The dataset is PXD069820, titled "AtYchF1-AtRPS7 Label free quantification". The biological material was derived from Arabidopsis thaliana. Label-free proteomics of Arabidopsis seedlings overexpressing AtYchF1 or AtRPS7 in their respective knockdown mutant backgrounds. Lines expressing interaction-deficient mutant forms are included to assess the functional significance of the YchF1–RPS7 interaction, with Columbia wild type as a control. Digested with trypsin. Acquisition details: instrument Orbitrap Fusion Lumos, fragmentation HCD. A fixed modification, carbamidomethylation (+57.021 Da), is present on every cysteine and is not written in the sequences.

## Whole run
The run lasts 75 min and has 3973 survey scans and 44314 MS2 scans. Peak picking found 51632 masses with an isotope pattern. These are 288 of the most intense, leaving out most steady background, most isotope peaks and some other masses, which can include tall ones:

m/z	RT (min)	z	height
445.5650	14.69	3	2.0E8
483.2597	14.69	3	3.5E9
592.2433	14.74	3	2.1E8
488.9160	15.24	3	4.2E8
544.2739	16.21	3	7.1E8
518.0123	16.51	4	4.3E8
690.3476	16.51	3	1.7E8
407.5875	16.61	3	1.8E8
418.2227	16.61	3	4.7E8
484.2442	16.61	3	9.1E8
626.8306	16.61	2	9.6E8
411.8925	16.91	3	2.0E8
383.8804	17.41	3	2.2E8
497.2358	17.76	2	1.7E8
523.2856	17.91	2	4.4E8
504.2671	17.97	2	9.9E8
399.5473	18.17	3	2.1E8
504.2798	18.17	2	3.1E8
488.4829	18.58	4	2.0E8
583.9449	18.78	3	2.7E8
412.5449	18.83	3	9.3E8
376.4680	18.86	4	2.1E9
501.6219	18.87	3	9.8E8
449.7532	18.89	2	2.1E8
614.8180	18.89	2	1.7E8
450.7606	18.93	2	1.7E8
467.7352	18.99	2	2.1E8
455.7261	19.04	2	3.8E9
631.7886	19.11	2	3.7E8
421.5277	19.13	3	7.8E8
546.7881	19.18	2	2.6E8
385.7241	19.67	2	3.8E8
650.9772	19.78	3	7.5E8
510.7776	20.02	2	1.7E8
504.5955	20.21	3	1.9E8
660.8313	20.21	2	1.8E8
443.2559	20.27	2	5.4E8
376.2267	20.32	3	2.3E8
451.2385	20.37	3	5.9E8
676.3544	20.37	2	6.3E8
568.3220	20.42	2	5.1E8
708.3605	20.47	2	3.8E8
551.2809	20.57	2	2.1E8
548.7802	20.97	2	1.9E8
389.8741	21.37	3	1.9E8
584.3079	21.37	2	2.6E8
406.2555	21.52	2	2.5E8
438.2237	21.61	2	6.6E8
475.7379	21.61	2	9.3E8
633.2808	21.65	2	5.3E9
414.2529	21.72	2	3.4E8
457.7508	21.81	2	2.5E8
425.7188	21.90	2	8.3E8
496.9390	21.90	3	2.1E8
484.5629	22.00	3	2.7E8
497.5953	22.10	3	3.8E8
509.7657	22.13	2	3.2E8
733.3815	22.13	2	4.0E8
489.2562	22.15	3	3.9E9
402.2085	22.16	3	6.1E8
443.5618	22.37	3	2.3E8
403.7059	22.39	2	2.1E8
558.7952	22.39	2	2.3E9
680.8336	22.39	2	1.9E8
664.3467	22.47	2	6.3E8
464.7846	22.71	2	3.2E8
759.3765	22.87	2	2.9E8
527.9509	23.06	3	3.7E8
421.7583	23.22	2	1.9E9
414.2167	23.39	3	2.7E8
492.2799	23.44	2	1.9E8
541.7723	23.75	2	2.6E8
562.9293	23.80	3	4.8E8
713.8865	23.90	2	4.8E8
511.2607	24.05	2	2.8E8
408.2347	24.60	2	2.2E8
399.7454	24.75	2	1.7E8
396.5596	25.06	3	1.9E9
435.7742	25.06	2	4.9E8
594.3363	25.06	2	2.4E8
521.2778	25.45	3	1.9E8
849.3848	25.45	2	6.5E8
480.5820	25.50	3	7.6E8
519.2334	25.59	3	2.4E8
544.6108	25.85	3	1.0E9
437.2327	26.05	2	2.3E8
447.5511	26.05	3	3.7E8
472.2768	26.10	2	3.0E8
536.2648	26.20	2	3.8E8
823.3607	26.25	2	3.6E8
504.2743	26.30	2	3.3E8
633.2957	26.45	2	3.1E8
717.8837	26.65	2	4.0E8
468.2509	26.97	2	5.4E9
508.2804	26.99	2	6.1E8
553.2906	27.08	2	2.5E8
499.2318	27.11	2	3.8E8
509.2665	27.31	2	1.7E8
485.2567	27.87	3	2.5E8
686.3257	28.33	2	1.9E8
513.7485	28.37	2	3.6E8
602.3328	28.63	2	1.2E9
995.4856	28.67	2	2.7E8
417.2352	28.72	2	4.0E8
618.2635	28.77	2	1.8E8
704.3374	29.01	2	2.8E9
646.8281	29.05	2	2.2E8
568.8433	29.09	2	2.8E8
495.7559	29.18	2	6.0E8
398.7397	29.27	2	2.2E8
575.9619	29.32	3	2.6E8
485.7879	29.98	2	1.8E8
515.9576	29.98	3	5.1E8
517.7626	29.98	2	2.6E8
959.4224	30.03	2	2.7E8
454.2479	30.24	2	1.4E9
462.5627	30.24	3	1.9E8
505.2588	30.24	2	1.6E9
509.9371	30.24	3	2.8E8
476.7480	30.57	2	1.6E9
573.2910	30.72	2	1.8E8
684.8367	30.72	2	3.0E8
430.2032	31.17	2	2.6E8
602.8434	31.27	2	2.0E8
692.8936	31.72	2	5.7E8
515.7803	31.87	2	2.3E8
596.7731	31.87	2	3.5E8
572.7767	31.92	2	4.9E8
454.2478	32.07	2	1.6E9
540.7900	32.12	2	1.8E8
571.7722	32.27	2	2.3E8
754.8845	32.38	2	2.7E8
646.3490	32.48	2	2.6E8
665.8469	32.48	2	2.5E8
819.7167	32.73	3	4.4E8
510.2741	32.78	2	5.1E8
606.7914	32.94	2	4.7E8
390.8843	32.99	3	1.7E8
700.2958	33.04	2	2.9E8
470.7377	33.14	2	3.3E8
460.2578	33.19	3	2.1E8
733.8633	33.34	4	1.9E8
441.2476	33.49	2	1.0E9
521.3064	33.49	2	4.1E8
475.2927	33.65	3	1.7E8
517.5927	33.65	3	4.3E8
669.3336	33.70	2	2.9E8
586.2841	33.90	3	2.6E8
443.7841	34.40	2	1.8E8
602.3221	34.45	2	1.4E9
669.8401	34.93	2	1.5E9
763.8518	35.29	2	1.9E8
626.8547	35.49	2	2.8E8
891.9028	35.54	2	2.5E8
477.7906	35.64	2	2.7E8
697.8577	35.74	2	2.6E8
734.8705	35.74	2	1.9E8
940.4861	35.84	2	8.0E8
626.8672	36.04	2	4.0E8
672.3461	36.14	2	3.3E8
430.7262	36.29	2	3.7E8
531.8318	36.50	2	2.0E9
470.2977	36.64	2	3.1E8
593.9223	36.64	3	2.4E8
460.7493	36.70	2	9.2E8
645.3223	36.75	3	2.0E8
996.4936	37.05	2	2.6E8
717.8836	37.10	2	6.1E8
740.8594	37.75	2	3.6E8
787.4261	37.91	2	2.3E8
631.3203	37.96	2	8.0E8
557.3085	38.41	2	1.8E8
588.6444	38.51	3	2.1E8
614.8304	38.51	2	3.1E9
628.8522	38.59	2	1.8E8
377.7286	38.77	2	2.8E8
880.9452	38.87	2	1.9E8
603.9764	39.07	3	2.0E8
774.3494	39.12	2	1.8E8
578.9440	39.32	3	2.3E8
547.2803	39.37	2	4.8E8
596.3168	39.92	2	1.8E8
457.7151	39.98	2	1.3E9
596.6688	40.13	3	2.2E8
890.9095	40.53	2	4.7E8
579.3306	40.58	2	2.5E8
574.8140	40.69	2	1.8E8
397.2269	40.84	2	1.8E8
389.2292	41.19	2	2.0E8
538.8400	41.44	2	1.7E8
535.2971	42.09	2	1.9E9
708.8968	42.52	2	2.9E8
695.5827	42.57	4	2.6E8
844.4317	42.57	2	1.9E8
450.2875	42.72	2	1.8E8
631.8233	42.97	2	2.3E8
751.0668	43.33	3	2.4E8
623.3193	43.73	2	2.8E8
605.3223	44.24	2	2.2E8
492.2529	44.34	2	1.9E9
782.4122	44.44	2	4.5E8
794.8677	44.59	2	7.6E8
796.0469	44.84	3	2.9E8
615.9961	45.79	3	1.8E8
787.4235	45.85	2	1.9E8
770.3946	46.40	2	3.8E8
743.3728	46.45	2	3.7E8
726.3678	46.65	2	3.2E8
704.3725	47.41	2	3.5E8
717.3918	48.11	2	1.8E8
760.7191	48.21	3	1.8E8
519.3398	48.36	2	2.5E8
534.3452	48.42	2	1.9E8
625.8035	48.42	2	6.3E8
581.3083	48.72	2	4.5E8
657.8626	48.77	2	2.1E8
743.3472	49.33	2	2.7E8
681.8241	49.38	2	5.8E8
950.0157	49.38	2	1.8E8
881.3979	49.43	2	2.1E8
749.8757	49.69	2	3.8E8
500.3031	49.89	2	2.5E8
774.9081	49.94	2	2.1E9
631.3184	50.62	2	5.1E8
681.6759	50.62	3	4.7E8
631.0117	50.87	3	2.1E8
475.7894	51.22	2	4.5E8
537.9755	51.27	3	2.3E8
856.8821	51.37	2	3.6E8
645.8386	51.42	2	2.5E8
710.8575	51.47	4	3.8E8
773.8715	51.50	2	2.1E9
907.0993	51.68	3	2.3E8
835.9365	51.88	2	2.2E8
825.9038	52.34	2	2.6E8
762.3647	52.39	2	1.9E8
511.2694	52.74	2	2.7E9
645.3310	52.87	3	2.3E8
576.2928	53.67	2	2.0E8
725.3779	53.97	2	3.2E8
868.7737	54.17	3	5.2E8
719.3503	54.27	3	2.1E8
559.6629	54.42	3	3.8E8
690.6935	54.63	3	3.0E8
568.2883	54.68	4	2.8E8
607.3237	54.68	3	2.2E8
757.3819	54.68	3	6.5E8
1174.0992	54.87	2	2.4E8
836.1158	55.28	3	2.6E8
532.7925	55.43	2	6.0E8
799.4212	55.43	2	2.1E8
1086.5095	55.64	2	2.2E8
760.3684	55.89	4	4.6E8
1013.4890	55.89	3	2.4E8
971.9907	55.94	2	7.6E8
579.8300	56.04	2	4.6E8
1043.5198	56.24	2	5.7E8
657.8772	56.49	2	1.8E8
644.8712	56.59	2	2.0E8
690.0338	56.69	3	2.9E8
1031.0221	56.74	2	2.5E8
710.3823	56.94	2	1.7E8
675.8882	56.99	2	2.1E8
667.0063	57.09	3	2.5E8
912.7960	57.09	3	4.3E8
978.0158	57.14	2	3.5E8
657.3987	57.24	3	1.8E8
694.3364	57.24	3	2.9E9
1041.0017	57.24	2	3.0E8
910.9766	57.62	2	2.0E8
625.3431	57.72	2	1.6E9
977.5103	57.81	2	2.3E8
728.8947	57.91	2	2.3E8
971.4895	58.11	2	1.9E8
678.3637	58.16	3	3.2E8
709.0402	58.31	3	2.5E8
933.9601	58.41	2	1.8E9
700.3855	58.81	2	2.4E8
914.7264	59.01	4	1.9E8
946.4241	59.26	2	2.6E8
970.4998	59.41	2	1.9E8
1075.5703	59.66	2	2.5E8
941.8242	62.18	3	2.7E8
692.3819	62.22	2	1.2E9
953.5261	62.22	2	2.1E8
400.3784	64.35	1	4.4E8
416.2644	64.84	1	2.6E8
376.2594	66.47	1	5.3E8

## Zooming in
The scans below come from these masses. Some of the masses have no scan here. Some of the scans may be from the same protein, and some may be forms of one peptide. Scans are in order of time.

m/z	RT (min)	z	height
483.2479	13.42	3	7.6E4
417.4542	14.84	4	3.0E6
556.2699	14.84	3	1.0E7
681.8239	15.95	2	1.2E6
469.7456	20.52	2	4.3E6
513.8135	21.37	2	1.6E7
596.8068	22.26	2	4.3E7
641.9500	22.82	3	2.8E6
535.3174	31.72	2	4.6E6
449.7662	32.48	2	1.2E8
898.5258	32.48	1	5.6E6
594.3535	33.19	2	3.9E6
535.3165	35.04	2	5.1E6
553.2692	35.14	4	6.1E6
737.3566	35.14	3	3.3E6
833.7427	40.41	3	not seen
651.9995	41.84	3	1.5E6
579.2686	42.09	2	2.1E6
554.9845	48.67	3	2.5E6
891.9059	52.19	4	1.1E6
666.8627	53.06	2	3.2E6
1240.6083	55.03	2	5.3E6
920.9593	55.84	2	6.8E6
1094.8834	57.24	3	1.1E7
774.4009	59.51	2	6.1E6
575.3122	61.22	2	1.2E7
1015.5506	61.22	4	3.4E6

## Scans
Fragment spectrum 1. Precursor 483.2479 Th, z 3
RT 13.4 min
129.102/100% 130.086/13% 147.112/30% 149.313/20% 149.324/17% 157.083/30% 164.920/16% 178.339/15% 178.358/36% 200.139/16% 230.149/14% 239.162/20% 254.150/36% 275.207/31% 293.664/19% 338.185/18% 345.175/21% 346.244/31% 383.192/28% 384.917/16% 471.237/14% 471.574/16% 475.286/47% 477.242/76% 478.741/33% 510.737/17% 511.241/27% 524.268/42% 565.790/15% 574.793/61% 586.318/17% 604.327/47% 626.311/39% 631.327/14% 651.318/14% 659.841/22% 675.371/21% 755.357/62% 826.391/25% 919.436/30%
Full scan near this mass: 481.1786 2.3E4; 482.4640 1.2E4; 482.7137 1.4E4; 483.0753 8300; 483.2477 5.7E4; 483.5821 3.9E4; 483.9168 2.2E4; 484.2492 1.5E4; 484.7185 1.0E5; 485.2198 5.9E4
Peaks accounted for:
* 129.102 = y1-H2O
* 477.242 = precursor-H2O^3
* 755.357 = b7-H2O
* 574.793 = y10^2
* 604.327 = y5
* 475.286 = y4
* 524.268 = y9^2
* 626.311 = b6-H2O
* 275.207 = y2
* 346.244 = y3
* 919.436 = y8
* 147.112 = y1
* 383.192 = b4-H2O
* 826.391 = b8-H2O
* 659.841 = y12^2
* 345.175 = TKD internal
* 675.371 = y6
* 293.664 = y5-H2O^2
* 338.185 = y6^2
* 586.318 = y5-H2O
* 200.139 = AK internal
* 565.790 = y10-H2O^2
* 631.327 = y11^2
* 651.318 = b12^2
* 230.149 = TK internal
* 130.086 = y1-NH3
Assignment: EGITKDEAEEAKK
Match confidence: very strong, 99%
Not ruled out: n/a

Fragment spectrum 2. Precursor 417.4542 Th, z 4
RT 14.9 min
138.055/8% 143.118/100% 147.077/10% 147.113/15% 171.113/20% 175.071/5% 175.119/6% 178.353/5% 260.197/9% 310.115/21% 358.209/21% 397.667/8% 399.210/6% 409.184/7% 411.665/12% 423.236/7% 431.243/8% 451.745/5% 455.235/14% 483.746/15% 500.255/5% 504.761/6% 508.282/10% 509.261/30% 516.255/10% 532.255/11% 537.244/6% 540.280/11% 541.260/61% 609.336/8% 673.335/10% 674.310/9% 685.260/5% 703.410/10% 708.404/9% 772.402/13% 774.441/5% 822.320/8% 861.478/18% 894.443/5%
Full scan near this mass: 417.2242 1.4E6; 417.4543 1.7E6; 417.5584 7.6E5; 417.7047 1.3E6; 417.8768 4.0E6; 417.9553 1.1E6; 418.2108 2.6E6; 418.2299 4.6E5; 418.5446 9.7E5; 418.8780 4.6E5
Peaks accounted for:
* 358.209 = y3
* 147.113 = y1
* 147.077 = a2
* 516.255 = y10^2
* 175.071 = b2
* 894.443 = y9
Assignment: SSNSFIHGAGHVDPNK
Match confidence: strong, 90%
Not ruled out: n/a

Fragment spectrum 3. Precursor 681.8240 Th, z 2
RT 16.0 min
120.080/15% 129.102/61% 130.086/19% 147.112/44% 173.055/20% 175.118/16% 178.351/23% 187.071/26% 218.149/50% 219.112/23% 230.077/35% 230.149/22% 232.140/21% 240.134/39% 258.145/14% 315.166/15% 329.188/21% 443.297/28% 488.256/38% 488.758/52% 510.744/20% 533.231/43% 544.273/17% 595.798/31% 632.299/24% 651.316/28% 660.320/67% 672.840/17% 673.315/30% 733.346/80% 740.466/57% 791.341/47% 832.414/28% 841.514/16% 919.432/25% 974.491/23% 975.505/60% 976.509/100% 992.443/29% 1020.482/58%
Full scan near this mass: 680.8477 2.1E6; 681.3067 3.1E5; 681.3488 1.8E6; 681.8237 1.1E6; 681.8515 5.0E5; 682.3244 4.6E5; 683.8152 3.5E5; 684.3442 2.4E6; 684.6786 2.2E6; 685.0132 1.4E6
Peaks accounted for:
* 129.102 = y1-H2O
* 1020.482 = y9
* 218.149 = y2
* 791.341 = y7
* 147.112 = y1
* 230.077 = b2
* 595.798 = y11^2
* 919.432 = y8
* 173.055 = b1
* 510.744 = y9^2
* 130.086 = y1-NH3
* 315.166 = a3
Assignment: [+43.0058]-EGITKDEAEEAK
Match confidence: strong, 85%
Not ruled out: n/a

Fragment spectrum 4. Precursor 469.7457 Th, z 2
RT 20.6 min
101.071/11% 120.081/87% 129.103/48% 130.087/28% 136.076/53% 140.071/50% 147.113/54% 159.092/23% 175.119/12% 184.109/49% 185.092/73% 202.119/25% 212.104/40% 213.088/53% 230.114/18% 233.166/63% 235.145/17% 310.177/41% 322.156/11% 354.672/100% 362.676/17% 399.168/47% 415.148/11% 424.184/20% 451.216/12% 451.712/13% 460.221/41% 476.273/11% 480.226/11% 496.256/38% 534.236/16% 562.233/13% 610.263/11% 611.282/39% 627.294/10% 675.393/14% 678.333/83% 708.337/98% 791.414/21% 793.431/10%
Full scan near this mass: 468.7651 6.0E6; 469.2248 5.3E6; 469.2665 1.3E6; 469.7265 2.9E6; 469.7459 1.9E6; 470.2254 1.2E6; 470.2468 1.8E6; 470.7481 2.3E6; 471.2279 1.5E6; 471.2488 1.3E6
Peaks accounted for:
* 120.081 = imm(F)
* 678.333 = y6
* 233.166 = a2
* 147.113 = y1
* 129.103 = y1-H2O
* 130.087 = y1-NH3
* 791.414 = y7
* 476.273 = y4
Assignment: FLSDETVK
Match confidence: very strong, 99%
Not ruled out: n/a

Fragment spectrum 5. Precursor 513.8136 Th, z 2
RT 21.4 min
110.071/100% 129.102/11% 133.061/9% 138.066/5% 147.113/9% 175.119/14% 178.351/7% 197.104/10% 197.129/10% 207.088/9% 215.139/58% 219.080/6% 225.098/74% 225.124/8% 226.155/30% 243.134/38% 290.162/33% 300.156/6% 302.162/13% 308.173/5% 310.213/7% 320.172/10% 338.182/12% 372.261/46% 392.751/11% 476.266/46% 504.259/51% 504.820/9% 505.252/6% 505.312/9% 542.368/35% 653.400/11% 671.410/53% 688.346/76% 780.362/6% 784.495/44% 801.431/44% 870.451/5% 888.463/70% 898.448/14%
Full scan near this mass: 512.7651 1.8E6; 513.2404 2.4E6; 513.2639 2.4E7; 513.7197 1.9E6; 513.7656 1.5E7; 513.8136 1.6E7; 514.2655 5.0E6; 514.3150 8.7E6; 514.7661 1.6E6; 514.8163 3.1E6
Peaks accounted for:
* 215.139 = a2
* 671.410 = y6
* 372.261 = y3
* 784.495 = y7
* 243.134 = b2
* 542.368 = y5
* 392.751 = y7^2
* 129.102 = y1-H2O
* 653.400 = y6-H2O
* 147.113 = y1
* 225.124 = b2-H2O
* 300.156 = IEG internal
Assignment: ELIEGLPKK
Match confidence: very strong, 99%
Not ruled out: n/a
Probable co-eluting peptide: HSLPDGLMR, charge 2, m/z 513.26; its peaks: y1 175.119, b2 225.098, b3 338.182, y4 476.266, y6 688.346, y7 801.431, y8 888.463

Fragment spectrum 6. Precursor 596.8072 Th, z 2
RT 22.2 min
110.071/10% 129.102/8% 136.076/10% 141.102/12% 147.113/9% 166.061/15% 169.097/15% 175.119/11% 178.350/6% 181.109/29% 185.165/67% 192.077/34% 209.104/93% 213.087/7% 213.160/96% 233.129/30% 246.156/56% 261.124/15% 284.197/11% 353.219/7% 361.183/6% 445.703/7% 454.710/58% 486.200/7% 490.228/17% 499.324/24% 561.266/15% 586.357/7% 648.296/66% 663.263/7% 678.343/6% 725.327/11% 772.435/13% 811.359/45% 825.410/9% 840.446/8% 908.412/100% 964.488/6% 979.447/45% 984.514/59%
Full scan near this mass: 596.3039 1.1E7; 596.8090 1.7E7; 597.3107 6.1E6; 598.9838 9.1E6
Peaks accounted for:
* 908.412 = y8
* 213.160 = b2
* 185.165 = a2
* 648.296 = y6
* 454.710 = y8^2
* 246.156 = y2
* 979.447 = y9
* 811.359 = y7
* 233.129 = PY-CO internal
* 490.228 = y4
* 561.266 = y5
* 169.097 = AP internal
* 261.124 = PY internal
* 141.102 = AP-CO internal
* 175.119 = y1
* 284.197 = b3
* 136.076 = imm(Y)
* 445.703 = y8-H2O^2
* 663.263 = PYSAED internal
* 361.183 = y3
Assignment: VLAPYSAEDAR selected as M+1
Match confidence: strong, 90%
Not ruled out: n/a
Probable co-eluting peptide: AHPDWSPAAIK, charge 2, m/z 596.81; its peaks: y1 147.113, b2 209.104, y5 499.324, y6 586.357, y7 772.435, y9 984.514

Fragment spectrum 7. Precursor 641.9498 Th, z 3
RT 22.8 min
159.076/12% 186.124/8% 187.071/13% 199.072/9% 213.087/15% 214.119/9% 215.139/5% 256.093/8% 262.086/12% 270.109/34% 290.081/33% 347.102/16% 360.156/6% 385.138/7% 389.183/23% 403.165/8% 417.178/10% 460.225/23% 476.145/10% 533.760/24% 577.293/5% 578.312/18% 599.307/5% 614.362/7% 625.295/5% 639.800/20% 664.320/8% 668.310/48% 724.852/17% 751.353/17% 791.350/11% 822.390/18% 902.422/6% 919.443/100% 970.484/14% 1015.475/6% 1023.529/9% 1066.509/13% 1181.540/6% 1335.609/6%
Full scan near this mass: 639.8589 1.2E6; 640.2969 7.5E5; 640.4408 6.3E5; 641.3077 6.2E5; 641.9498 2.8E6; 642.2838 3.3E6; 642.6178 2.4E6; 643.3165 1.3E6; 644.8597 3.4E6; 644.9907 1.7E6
Peaks accounted for:
* 919.443 = y8
* 668.310 = y12^2
* 270.109 = GPD internal
* 290.081 = EC internal
* 533.760 = y9^2
* 460.225 = y8^2
* 639.800 = y11^2
* 822.390 = y7
* 724.852 = y13^2
* 751.353 = y6
* 347.102 = b3
* 213.087 = PD internal
* 187.071 = b2
* 1066.509 = y9
* 262.086 = EC-CO internal
* 159.076 = a2
* 476.145 = b4
* 417.178 = GPDF internal
* 664.320 = y5
* 403.165 = CEI internal
* 902.422 = y8-NH3
* 1181.540 = y10
* 1335.609 = y12
* 360.156 = PDF internal
* 577.293 = y4
Assignment: GECEIGPDFPASSCNRK
Match confidence: very strong, 99%
Not ruled out: n/a

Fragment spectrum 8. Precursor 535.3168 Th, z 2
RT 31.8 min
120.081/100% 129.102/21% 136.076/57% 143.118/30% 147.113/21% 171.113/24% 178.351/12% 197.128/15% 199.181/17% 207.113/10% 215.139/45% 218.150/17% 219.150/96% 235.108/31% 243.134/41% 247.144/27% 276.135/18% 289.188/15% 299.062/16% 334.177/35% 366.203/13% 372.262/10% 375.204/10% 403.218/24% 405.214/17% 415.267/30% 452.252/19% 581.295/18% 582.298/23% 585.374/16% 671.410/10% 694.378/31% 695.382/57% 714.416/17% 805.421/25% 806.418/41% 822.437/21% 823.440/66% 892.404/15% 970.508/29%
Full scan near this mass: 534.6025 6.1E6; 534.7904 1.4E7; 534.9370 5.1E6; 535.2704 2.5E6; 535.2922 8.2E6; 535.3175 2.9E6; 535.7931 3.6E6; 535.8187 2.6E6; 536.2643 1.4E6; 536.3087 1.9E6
Peaks accounted for:
* 215.139 = a2
* 243.134 = b2
* 415.267 = y3
* 147.113 = y1
* 129.102 = y1-H2O
* 714.416 = y6
* 585.374 = y5
Assignment: ELIEGLPK[+43.0058]K
Match confidence: weak, 40%
Not ruled out: n/a

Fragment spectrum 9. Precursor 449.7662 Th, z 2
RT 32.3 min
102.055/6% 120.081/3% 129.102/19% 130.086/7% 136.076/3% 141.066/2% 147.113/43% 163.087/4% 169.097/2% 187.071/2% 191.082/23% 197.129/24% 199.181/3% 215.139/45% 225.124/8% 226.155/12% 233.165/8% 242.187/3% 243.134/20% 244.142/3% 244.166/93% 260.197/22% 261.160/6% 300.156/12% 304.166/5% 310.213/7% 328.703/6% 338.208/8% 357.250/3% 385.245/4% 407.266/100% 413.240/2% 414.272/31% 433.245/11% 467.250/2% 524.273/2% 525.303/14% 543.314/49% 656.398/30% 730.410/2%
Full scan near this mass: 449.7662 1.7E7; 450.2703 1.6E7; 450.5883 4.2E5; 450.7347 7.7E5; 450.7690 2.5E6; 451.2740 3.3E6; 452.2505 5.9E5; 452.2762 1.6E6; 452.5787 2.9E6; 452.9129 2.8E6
Relative to scan 5, the neutral mass is about 128.09 Da lighter. The peaks in common include scan 5's b2 and y1. Shifted by that mass, divided by the ion's charge: scan 5's y3 to 244.166 (y2 here), y5 to 414.272 (y4 here), y6 to 543.314 (y5 here), y7 to 656.398 (y6 here), y7^2 to 328.703 (y6^2 here).
Peaks accounted for:
* 244.166 = y2
* 543.314 = y5
* 215.139 = a2
* 147.113 = y1
* 414.272 = y4
* 656.398 = y6
* 243.134 = b2
* 129.102 = y1-H2O
* 525.303 = y5-H2O
* 300.156 = IEG internal
* 226.155 = y2-H2O
* 225.124 = b2-H2O
* 338.208 = b3-H2O
* 130.086 = y1-NH3
* 328.703 = y6^2
* 102.055 = a1
* 385.245 = y7^2
* 357.250 = y3
* 413.240 = LIEG internal
* 524.273 = b5-H2O
* 187.071 = EG internal
* 467.250 = b4-H2O
Assignment: ELIEGLPK
Match confidence: very strong, 99%
Not ruled out: n/a

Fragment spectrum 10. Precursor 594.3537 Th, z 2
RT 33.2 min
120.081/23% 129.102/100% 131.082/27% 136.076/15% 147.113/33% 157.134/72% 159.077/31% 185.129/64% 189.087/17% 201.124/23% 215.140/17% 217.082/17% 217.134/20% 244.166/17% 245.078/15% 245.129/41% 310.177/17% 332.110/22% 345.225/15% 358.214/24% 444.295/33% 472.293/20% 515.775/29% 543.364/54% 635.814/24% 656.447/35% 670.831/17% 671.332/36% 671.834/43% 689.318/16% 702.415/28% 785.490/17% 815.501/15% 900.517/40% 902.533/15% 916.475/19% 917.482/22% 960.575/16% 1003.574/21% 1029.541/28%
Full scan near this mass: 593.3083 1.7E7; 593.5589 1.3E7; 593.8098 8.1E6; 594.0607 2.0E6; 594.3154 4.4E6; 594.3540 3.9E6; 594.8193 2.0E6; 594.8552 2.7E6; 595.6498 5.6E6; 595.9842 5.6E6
Peaks accounted for:
* 129.102 = y1-H2O
* 157.134 = a2
* 185.129 = b2
* 147.113 = y1
* 702.415 = y6
* 201.124 = y2-NH3
* 1003.574 = y9
* 815.501 = y7
* 902.533 = y8
Assignment: ALTSLALK[+43.0058]EAK
Match confidence: strong, 90%
Not ruled out: n/a

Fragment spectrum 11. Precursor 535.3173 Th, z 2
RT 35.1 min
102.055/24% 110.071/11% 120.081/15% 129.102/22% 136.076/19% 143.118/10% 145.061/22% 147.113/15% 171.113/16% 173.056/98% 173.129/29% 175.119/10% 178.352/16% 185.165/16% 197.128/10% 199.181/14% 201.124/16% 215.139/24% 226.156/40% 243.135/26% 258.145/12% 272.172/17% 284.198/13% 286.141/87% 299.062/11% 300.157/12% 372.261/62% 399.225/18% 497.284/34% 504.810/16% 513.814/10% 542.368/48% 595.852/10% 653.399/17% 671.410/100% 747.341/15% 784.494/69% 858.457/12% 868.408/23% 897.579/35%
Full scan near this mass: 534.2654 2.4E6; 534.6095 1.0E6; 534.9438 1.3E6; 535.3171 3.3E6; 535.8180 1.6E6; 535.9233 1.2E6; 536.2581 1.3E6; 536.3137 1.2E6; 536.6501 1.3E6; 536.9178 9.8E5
Relative to scan 5, this peptide measures about 43.01 Da heavier. Shared peaks include scan 5's y1, y3, y5, y6 and y7. Moved by the same mass: that scan's b2 to 286.141.
Peaks accounted for:
* 671.410 = y6
* 173.056 = b1
* 286.141 = b2
* 784.494 = y7
* 372.261 = y3
* 542.368 = y5
* 226.156 = PK internal
* 897.579 = y8
* 243.135 = IE internal
* 215.139 = IE-CO internal
* 102.055 = imm(E)
* 145.061 = a1
* 129.102 = y1-H2O
* 399.225 = b3
* 653.399 = y6-H2O
* 171.113 = GL internal
* 147.113 = y1
* 258.145 = a2
* 300.157 = IEG internal
* 143.118 = GL-CO internal
Assignment: [+43.0058]-ELIEGLPKK
Match confidence: strong, 90%
Not ruled out: n/a

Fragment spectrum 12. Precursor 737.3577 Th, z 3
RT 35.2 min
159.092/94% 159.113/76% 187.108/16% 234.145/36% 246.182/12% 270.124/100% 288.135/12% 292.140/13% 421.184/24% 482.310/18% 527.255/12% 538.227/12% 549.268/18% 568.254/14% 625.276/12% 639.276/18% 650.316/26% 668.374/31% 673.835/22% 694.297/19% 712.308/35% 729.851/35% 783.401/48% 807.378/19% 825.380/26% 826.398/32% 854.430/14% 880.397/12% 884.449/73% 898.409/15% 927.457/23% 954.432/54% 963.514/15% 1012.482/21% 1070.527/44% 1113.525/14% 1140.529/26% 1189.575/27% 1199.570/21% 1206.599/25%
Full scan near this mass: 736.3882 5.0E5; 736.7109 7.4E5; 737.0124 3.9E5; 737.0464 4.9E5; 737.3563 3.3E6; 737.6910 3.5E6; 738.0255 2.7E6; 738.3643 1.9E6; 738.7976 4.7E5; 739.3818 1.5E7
Peaks accounted for:
* 270.124 = WT-H2O internal
* 159.092 = imm(W)
* 159.113 = a2
* 884.449 = y8
* 783.401 = y7
* 1070.527 = y9
* 668.374 = y6
* 1140.529 = b11
* 421.184 = PGHE internal
* 1012.482 = y18^2
* 1199.570 = y10
* 482.310 = y4
* 187.108 = b2
* 898.409 = b9
* 568.254 = PGHEF internal
* 292.140 = PGH internal
* 288.135 = WT internal
* 625.276 = PGHEFG internal
* 880.397 = b9-H2O
* 246.182 = y2
* 527.255 = y9-NH3^2
Assignment: SVPGHEFGSIEWTDGEHVVK
Match confidence: strong, 90%
Not ruled out: n/a

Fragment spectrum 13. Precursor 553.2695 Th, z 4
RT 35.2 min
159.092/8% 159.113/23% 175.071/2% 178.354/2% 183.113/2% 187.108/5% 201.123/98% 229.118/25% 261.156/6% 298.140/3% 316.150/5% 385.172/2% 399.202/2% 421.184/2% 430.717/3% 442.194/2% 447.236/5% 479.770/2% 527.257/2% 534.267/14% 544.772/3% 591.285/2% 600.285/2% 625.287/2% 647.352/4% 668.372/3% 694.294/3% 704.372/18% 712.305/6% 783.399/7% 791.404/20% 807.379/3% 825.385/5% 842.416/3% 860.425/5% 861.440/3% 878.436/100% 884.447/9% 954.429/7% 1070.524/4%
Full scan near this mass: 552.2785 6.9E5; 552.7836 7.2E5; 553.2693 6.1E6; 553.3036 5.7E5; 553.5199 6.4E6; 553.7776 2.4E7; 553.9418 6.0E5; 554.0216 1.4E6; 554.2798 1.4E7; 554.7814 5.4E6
Same neutral mass as scan 12, at another charge and at about the same time. The peaks in common include that scan's b2, y6, y7, y8 and y9.
Peaks accounted for:
* 159.113 = a2
* 884.447 = y8
* 159.092 = imm(W)
* 783.399 = y7
* 187.108 = b2
* 1070.524 = y9
* 668.372 = y6
* 527.257 = y9-NH3^2
* 591.285 = y10-H2O^2
* 600.285 = y10^2
Assignment: SVPGHEFGSIEWTDGEHVVK
Match confidence: strong, 90%
Not ruled out: n/a

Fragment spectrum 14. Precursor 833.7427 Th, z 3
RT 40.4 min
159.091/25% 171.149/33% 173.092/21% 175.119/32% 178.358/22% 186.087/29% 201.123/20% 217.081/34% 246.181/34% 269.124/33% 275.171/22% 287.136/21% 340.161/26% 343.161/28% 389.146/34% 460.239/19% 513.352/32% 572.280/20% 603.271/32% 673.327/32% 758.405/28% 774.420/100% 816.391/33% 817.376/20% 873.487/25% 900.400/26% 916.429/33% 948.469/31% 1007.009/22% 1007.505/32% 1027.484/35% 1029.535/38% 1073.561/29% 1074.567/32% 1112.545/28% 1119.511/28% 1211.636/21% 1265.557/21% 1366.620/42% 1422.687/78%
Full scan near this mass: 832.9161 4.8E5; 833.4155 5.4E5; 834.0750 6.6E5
Peaks accounted for:
* 774.420 = y8
* 269.124 = b3-H2O
* 1007.505 = y20^2 M+1
* 186.087 = b2
* 340.161 = b4-H2O
* 873.487 = y9
* 1007.009 = y20^2
* 275.171 = y3
* 287.136 = b3
* 201.123 = y2-NH3
Assignment: ANTAESGEELTADSHLVPATMVGAK
Match confidence: strong, 90%
Not ruled out: n/a

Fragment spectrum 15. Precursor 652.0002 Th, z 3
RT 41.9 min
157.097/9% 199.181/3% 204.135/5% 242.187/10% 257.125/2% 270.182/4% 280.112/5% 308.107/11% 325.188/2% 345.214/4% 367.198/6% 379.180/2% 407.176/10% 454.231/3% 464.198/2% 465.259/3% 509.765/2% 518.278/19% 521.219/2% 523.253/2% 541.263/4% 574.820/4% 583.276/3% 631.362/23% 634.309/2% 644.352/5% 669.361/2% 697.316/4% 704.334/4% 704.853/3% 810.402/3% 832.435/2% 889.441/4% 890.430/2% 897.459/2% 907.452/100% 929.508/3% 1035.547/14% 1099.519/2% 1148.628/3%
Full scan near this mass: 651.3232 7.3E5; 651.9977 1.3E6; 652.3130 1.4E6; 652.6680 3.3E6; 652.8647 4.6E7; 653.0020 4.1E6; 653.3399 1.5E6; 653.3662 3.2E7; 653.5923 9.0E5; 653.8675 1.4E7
Peaks accounted for:
* 242.187 = y2-H2O
* 541.263 = y10-H2O^2
* 897.459 = y8
* 257.125 = b3
* 1099.519 = y10
* 669.361 = y6
Assignment: AGQIVTWVSDPMHGNTIK
Match confidence: weak, 60%
Not ruled out: n/a

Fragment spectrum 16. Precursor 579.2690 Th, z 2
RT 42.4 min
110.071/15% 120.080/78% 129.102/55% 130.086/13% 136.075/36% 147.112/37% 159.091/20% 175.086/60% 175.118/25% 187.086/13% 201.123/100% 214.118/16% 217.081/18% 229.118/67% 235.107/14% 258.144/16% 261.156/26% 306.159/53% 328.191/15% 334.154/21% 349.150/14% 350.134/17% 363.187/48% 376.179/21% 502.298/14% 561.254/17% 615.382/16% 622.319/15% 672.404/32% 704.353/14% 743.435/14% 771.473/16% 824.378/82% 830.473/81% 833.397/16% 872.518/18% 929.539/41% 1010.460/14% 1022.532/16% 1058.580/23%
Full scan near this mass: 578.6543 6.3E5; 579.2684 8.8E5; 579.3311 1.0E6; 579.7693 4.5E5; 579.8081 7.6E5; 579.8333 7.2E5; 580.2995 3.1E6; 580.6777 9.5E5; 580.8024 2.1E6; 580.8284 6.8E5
Peaks accounted for:
* 824.378 = y7
* 120.080 = imm(F)
* 129.102 = y1-H2O
* 306.159 = a2
* 147.112 = y1
* 261.156 = y2
* 334.154 = b2
* 376.179 = y3
* 159.091 = imm(W)
* 350.134 = SDF internal
* 622.319 = y5
* 1010.460 = y8
* 130.086 = y1-NH3
Assignment: FWSDFVDNK
Match confidence: very strong, 99%
Not ruled out: n/a
Probable co-eluting peptide: VGETVDLVGLR, charge 2, m/z 579.33; its peaks: y1 175.118, y6 672.404, y7 771.473, y8 872.518, y10 1058.580

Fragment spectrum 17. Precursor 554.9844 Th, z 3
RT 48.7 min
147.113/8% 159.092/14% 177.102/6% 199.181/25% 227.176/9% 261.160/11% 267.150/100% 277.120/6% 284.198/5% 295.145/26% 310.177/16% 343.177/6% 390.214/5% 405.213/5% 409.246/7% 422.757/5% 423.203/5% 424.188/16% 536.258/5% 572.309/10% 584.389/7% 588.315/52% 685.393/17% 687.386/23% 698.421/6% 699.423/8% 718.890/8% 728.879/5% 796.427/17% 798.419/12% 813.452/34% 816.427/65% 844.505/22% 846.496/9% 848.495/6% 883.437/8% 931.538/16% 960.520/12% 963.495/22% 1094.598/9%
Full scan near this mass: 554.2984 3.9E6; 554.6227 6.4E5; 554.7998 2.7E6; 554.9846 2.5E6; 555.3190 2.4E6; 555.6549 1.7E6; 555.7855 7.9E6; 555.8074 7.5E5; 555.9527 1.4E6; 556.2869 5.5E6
Peaks accounted for:
* 199.181 = a2
* 844.505 = y7
* 931.538 = y8
* 159.092 = imm(W)
* 227.176 = b2
* 1094.598 = y9
* 147.113 = y1
* 718.890 = y12^2
* 584.389 = y5
* 422.757 = y7^2
* 284.198 = b3
Assignment: LLGVWYSPYAIRPK
Match confidence: very strong, 99%
Not ruled out: n/a
Probable co-eluting peptide: FFQLYVYK, charge 2, m/z 554.30; its peaks: b2 295.145, y2 310.177, y3 409.246, b3 423.203, y4 572.309, y5 685.393, b6 798.419, y6 813.452, y7 960.520

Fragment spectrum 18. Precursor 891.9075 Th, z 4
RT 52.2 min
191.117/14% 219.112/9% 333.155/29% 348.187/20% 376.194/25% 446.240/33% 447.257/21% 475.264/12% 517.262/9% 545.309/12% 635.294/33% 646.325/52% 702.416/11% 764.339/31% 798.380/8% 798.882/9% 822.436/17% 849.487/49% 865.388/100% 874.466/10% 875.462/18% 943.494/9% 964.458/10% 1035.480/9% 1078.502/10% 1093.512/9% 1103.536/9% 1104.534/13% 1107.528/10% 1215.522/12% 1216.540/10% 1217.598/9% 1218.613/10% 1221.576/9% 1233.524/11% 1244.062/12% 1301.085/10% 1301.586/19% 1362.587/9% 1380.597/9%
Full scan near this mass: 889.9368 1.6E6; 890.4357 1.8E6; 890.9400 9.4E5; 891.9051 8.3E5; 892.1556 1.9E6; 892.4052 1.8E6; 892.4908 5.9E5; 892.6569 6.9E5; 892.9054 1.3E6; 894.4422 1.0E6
Peaks accounted for:
* 865.388 = y8
* 635.294 = y6
* 764.339 = y7
* 376.194 = y4
* 1301.586 = b24^2 M+1
* 191.117 = a2
* 475.264 = y5
* 1215.522 = b11-H2O
* 1244.062 = b23^2
* 1233.524 = b11
* 964.458 = y9
* 1078.502 = y10
* 1301.085 = b24^2
* 1035.480 = b19^2
* 219.112 = b2
* 1362.587 = b12-H2O
* 1380.597 = b12
Assignment: AFFDVHDQEGSFPGGVHLEMTGQNVTECVGGSR
Match confidence: strong, 90%
Not ruled out: n/a

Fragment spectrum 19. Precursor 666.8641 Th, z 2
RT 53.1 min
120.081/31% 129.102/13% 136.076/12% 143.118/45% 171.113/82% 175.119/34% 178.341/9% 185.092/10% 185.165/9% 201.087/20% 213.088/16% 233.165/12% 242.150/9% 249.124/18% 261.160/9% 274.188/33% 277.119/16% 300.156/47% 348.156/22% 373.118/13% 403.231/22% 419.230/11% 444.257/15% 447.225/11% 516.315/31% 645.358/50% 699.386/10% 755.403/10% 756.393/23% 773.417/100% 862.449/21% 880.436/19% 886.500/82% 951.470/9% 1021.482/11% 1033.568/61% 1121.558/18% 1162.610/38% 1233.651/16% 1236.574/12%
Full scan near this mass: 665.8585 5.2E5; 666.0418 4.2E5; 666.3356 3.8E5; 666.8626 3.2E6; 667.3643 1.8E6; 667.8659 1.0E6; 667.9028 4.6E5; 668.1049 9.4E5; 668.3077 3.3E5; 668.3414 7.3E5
Peaks accounted for:
* 773.417 = y6
* 886.500 = y7
* 171.113 = b2
* 1033.568 = y8
* 645.358 = y5
* 300.156 = b3
* 143.118 = a2
* 1162.610 = y9
* 175.119 = y1
* 274.188 = y2
* 516.315 = y4
* 120.081 = imm(F)
* 756.393 = y6-NH3
* 348.156 = AEF internal
* 403.231 = y3
* 201.087 = AE internal
* 249.124 = EF-CO internal
* 277.119 = EF internal
* 1233.651 = y10
* 233.165 = FL-CO internal
* 447.225 = b4
* 419.230 = a4
* 755.403 = y6-H2O
* 261.160 = FL internal
* 242.150 = LQ internal
Assignment: VAEFLQELEVR
Match confidence: very strong, 99%
Not ruled out: n/a

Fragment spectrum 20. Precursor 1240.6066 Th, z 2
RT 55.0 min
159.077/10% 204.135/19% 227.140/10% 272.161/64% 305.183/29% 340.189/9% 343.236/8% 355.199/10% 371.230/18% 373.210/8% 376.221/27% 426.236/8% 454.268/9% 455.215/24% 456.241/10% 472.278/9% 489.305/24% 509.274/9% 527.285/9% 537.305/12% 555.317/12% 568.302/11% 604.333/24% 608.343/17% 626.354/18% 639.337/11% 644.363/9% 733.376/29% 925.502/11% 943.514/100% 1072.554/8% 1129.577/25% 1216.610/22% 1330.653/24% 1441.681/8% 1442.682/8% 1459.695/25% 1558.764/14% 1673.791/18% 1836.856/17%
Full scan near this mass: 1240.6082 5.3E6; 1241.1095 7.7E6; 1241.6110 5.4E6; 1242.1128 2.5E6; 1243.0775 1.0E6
Peaks accounted for:
* 943.514 = y9
* 272.161 = b3
* 305.183 = y3
* 733.376 = y7
* 376.221 = y4
* 1129.577 = y11
* 1459.695 = y14
* 489.305 = y5
* 604.333 = y6
* 1330.653 = y13
* 455.215 = PIED internal
* 1216.610 = y12
* 204.135 = y2
* 371.230 = b4
* 626.354 = b7-H2O
* 1673.791 = y16
* 1836.856 = y17
* 1558.764 = y15
* 555.317 = b6-H2O
* 925.502 = y9-H2O
* 639.337 = PIEDLA internal
* 568.302 = PIEDL internal
* 159.077 = b2
* 472.278 = b5
* 454.268 = b5-H2O
* 644.363 = b7
* 340.189 = EPI internal
* 373.210 = VTTA internal
* 1442.682 = y14-NH3
* 1072.554 = y10
* 343.236 = a4
* 1441.681 = y14-H2O
Assignment: SALVTTAYDVENSGEPIEDLATGK
Match confidence: very strong, 99%
Not ruled out: n/a

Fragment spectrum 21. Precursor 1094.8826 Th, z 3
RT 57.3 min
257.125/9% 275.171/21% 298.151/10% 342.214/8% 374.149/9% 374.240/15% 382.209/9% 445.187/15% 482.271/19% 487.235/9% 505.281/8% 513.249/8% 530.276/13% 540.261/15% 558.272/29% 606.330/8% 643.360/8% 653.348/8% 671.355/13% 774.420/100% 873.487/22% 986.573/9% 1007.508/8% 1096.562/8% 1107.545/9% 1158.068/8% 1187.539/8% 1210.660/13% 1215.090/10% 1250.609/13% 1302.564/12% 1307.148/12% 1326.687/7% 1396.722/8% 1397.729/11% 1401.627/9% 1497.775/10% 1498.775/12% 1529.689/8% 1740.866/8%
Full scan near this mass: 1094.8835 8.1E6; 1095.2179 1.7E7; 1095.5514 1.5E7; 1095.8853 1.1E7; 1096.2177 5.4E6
Relative to scan 14, the neutral mass is about 783.42 Da heavier. Shared peaks include that scan's y3, y8 and y9.
Peaks accounted for:
* 774.420 = y8
* 558.272 = b7
* 873.487 = y9
* 275.171 = y3
* 374.240 = y4
* 540.261 = b7-H2O
* 530.276 = a7
* 671.355 = b8
* 1210.660 = y12
* 1498.775 = y15 M+1
* 1397.729 = y14 M+1
* 1497.775 = y15
* 986.573 = y10
* 257.125 = AGGA internal
* 505.281 = y5
* 1396.722 = y14
* 653.348 = b8-H2O
* 606.330 = y6
* 643.360 = a8
Assignment: LAGGAGMILANTAESGEELTADSHLVPATMVGAK
Match confidence: strong, 90%
Not ruled out: n/a

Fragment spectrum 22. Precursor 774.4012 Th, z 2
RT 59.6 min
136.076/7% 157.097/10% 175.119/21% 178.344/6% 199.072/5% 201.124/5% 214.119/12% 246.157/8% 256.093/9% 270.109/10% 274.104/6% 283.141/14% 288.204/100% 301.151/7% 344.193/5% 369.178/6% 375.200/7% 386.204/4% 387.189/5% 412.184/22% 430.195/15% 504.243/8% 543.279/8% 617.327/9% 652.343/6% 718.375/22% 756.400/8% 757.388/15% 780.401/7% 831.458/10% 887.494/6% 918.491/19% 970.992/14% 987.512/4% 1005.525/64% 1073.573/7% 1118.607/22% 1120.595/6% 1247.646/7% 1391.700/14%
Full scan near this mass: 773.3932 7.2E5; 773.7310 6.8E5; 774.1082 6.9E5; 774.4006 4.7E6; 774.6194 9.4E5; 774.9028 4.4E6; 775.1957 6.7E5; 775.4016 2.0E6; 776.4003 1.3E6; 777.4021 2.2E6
Peaks accounted for:
* 1005.525 = y9
* 412.184 = b4-H2O
* 1118.607 = y10
* 718.375 = y6
* 175.119 = y1
* 918.491 = y8
* 430.195 = b4
* 283.141 = b3-H2O
* 1391.700 = y13
* 214.119 = b2
* 831.458 = y7
* 157.097 = b1
* 256.093 = GSE-H2O internal
* 617.327 = y5
* 504.243 = y4
* 246.157 = y2
* 543.279 = b5
* 375.200 = y3
* 1247.646 = y11
* 301.151 = b3
* 274.104 = GSE internal
* 387.189 = GSEI internal
* 201.124 = IS internal
* 987.512 = y9-H2O
Assignment: [+43.0058]-IGSEISSLTLEEAR
Match confidence: strong, 90%
Not ruled out: n/a

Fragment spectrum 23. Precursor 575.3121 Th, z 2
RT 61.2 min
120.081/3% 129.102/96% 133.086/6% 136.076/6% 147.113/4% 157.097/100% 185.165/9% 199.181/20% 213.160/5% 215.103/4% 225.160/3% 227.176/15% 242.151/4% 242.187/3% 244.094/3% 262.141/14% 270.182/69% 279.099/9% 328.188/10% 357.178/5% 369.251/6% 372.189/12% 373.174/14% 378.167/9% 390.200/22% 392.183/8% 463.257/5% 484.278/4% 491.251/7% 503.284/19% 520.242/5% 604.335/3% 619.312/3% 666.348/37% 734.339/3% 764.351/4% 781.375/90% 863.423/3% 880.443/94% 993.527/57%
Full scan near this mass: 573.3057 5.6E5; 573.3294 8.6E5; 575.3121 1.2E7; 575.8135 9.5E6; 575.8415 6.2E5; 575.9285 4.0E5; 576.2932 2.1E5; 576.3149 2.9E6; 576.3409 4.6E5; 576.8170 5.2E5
Peaks accounted for:
* 157.097 = b1
* 129.102 = a1
* 880.443 = y7
* 781.375 = y6
* 270.182 = b2
* 993.527 = y8
* 666.348 = y5
* 390.200 = y3
* 503.284 = y4
* 373.174 = y3-NH3
* 262.141 = y2
* 372.189 = y3-H2O
* 328.188 = LVD internal
* 378.167 = VDY internal
* 185.165 = LV-CO internal
* 279.099 = DY internal
* 392.183 = DYL internal
* 491.251 = LVDY internal
* 369.251 = b3
* 136.076 = imm(Y)
* 520.242 = DYLQ internal
* 213.160 = LV internal
* 357.178 = LQD internal
* 484.278 = b4
* 147.113 = y1
* 764.351 = y6-NH3
* 215.103 = VD internal
* 242.151 = LQ internal
* 244.094 = QD internal
* 242.187 = a2
* 863.423 = y7-NH3
Assignment: [+43.0058]-ILVDYLQDK
Match confidence: strong, 90%
Not ruled out: n/a

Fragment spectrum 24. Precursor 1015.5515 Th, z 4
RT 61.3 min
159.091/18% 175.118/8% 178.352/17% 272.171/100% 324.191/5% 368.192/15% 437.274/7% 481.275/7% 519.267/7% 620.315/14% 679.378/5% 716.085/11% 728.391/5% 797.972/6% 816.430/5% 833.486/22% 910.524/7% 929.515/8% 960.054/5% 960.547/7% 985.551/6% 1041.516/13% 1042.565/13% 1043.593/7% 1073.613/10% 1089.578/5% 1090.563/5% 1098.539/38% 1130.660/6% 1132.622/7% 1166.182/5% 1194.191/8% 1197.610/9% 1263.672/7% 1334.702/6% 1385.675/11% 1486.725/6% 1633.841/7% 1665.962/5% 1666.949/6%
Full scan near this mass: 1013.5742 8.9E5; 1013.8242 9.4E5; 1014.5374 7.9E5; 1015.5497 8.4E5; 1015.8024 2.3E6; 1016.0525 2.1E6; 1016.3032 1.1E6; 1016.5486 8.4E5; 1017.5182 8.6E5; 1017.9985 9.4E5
Peaks accounted for:
* 272.171 = y2
* 1098.539 = y10
* 833.486 = b16^2
* 159.091 = imm(W)
* 368.192 = PGVN internal
* 620.315 = b6
* 1041.516 = y9
* 716.085 = b21^3
* 1385.675 = y13
* 1073.613 = b21^2
* 1197.610 = y11
* 175.118 = y1
* 1194.191 = b24^2
* 929.515 = b9
* 481.275 = PGVNI internal
* 519.267 = b5
* 960.547 = b19^2 M+1
* 910.524 = b18^2
* 1486.725 = y14
* 1334.702 = y38^3
* 797.972 = b15^2
* 816.430 = b8
* 960.054 = b19^2
* 728.391 = y6
* 1665.962 = b16
Assignment: GPNHLTPVILKPDVIAPGVNILAGWTGMVGPTDLDIDPR
Match confidence: very strong, 99%
Not ruled out: n/a

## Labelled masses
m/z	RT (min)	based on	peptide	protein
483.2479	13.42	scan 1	EGITKDEAEEAKK	RPL12A (or a close relative)
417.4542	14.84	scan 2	SSNSFIHGAGHVDPNK	SBT1.4
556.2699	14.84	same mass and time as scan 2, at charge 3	SSNSFIHGAGHVDPNK	SBT1.4
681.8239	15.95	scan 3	[+43.0058]-EGITKDEAEEAK	RPL12A (or a close relative)
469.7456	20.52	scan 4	FLSDETVK	GSTU16
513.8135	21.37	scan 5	ELIEGLPKK	RPL12A (or a close relative)
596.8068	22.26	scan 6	VLAPYSAEDAR selected as M+1	PDH2
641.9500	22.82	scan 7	GECEIGPDFPASSCNRK	SBT1.4
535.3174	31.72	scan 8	ELIEGLPK[+43.0058]K (only a guess)	RPL12A (or a close relative), if the peptide is right
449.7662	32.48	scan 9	ELIEGLPK	RPL12A (or a close relative)
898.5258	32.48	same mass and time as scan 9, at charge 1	ELIEGLPK	RPL12A (or a close relative)
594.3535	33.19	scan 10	ALTSLALK[+43.0058]EAK	RPL12A (or a close relative)
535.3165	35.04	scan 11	[+43.0058]-ELIEGLPKK	RPL12A (or a close relative)
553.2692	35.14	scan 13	SVPGHEFGSIEWTDGEHVVK	SBT1.4
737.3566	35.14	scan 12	SVPGHEFGSIEWTDGEHVVK	SBT1.4
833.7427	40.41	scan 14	ANTAESGEELTADSHLVPATMVGAK	SBT1.4
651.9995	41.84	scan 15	AGQIVTWVSDPMHGNTIK (uncertain)	Phospho-2-dehydro-3-deoxyheptonate aldolase (Q9SK84), if the peptide is right
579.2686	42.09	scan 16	FWSDFVDNK	GSTU16
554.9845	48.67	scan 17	LLGVWYSPYAIRPK	GSTU16
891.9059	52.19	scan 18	AFFDVHDQEGSFPGGVHLEMTGQNVTECVGGSR	DHS2
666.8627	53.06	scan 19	VAEFLQELEVR	GSTU16
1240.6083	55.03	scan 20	SALVTTAYDVENSGEPIEDLATGK	SBT1.4
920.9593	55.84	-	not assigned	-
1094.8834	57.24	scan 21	LAGGAGMILANTAESGEELTADSHLVPATMVGAK	SBT1.4
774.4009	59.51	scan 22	[+43.0058]-IGSEISSLTLEEAR	RPL12A (or a close relative)
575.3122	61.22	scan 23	[+43.0058]-ILVDYLQDK	RPL12A (or a close relative)
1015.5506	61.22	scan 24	GPNHLTPVILKPDVIAPGVNILAGWTGMVGPTDLDIDPR	SBT1.4

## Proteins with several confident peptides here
- Scans 1, 3, 5, 9, 10, 11, 22 and 23: 7 peptides of Large ribosomal subunit protein bL12cz (RPL12A, P36210). These scans cover residues 69-91, 145-164 and 167-179 of its 191 residues. Each could also come from a close relative. Scan 8 may belong here too.
- Scans 2, 7, 12, 13, 14, 20, 21 and 24: 7 peptides of Subtilisin-like protease SBT1.4 (SBT1.4, Q9LVJ1). These scans cover residues 166-182, 422-455, 497-535, 573-612 and 743-762 of its 777 residues.
- Scans 4, 16, 17 and 19: 4 peptides of Glutathione S-transferase U16 (GSTU16, Q9XIF8). These scans cover residues 9-22, 101-109, 200-207 and 216-226 of its 234 residues.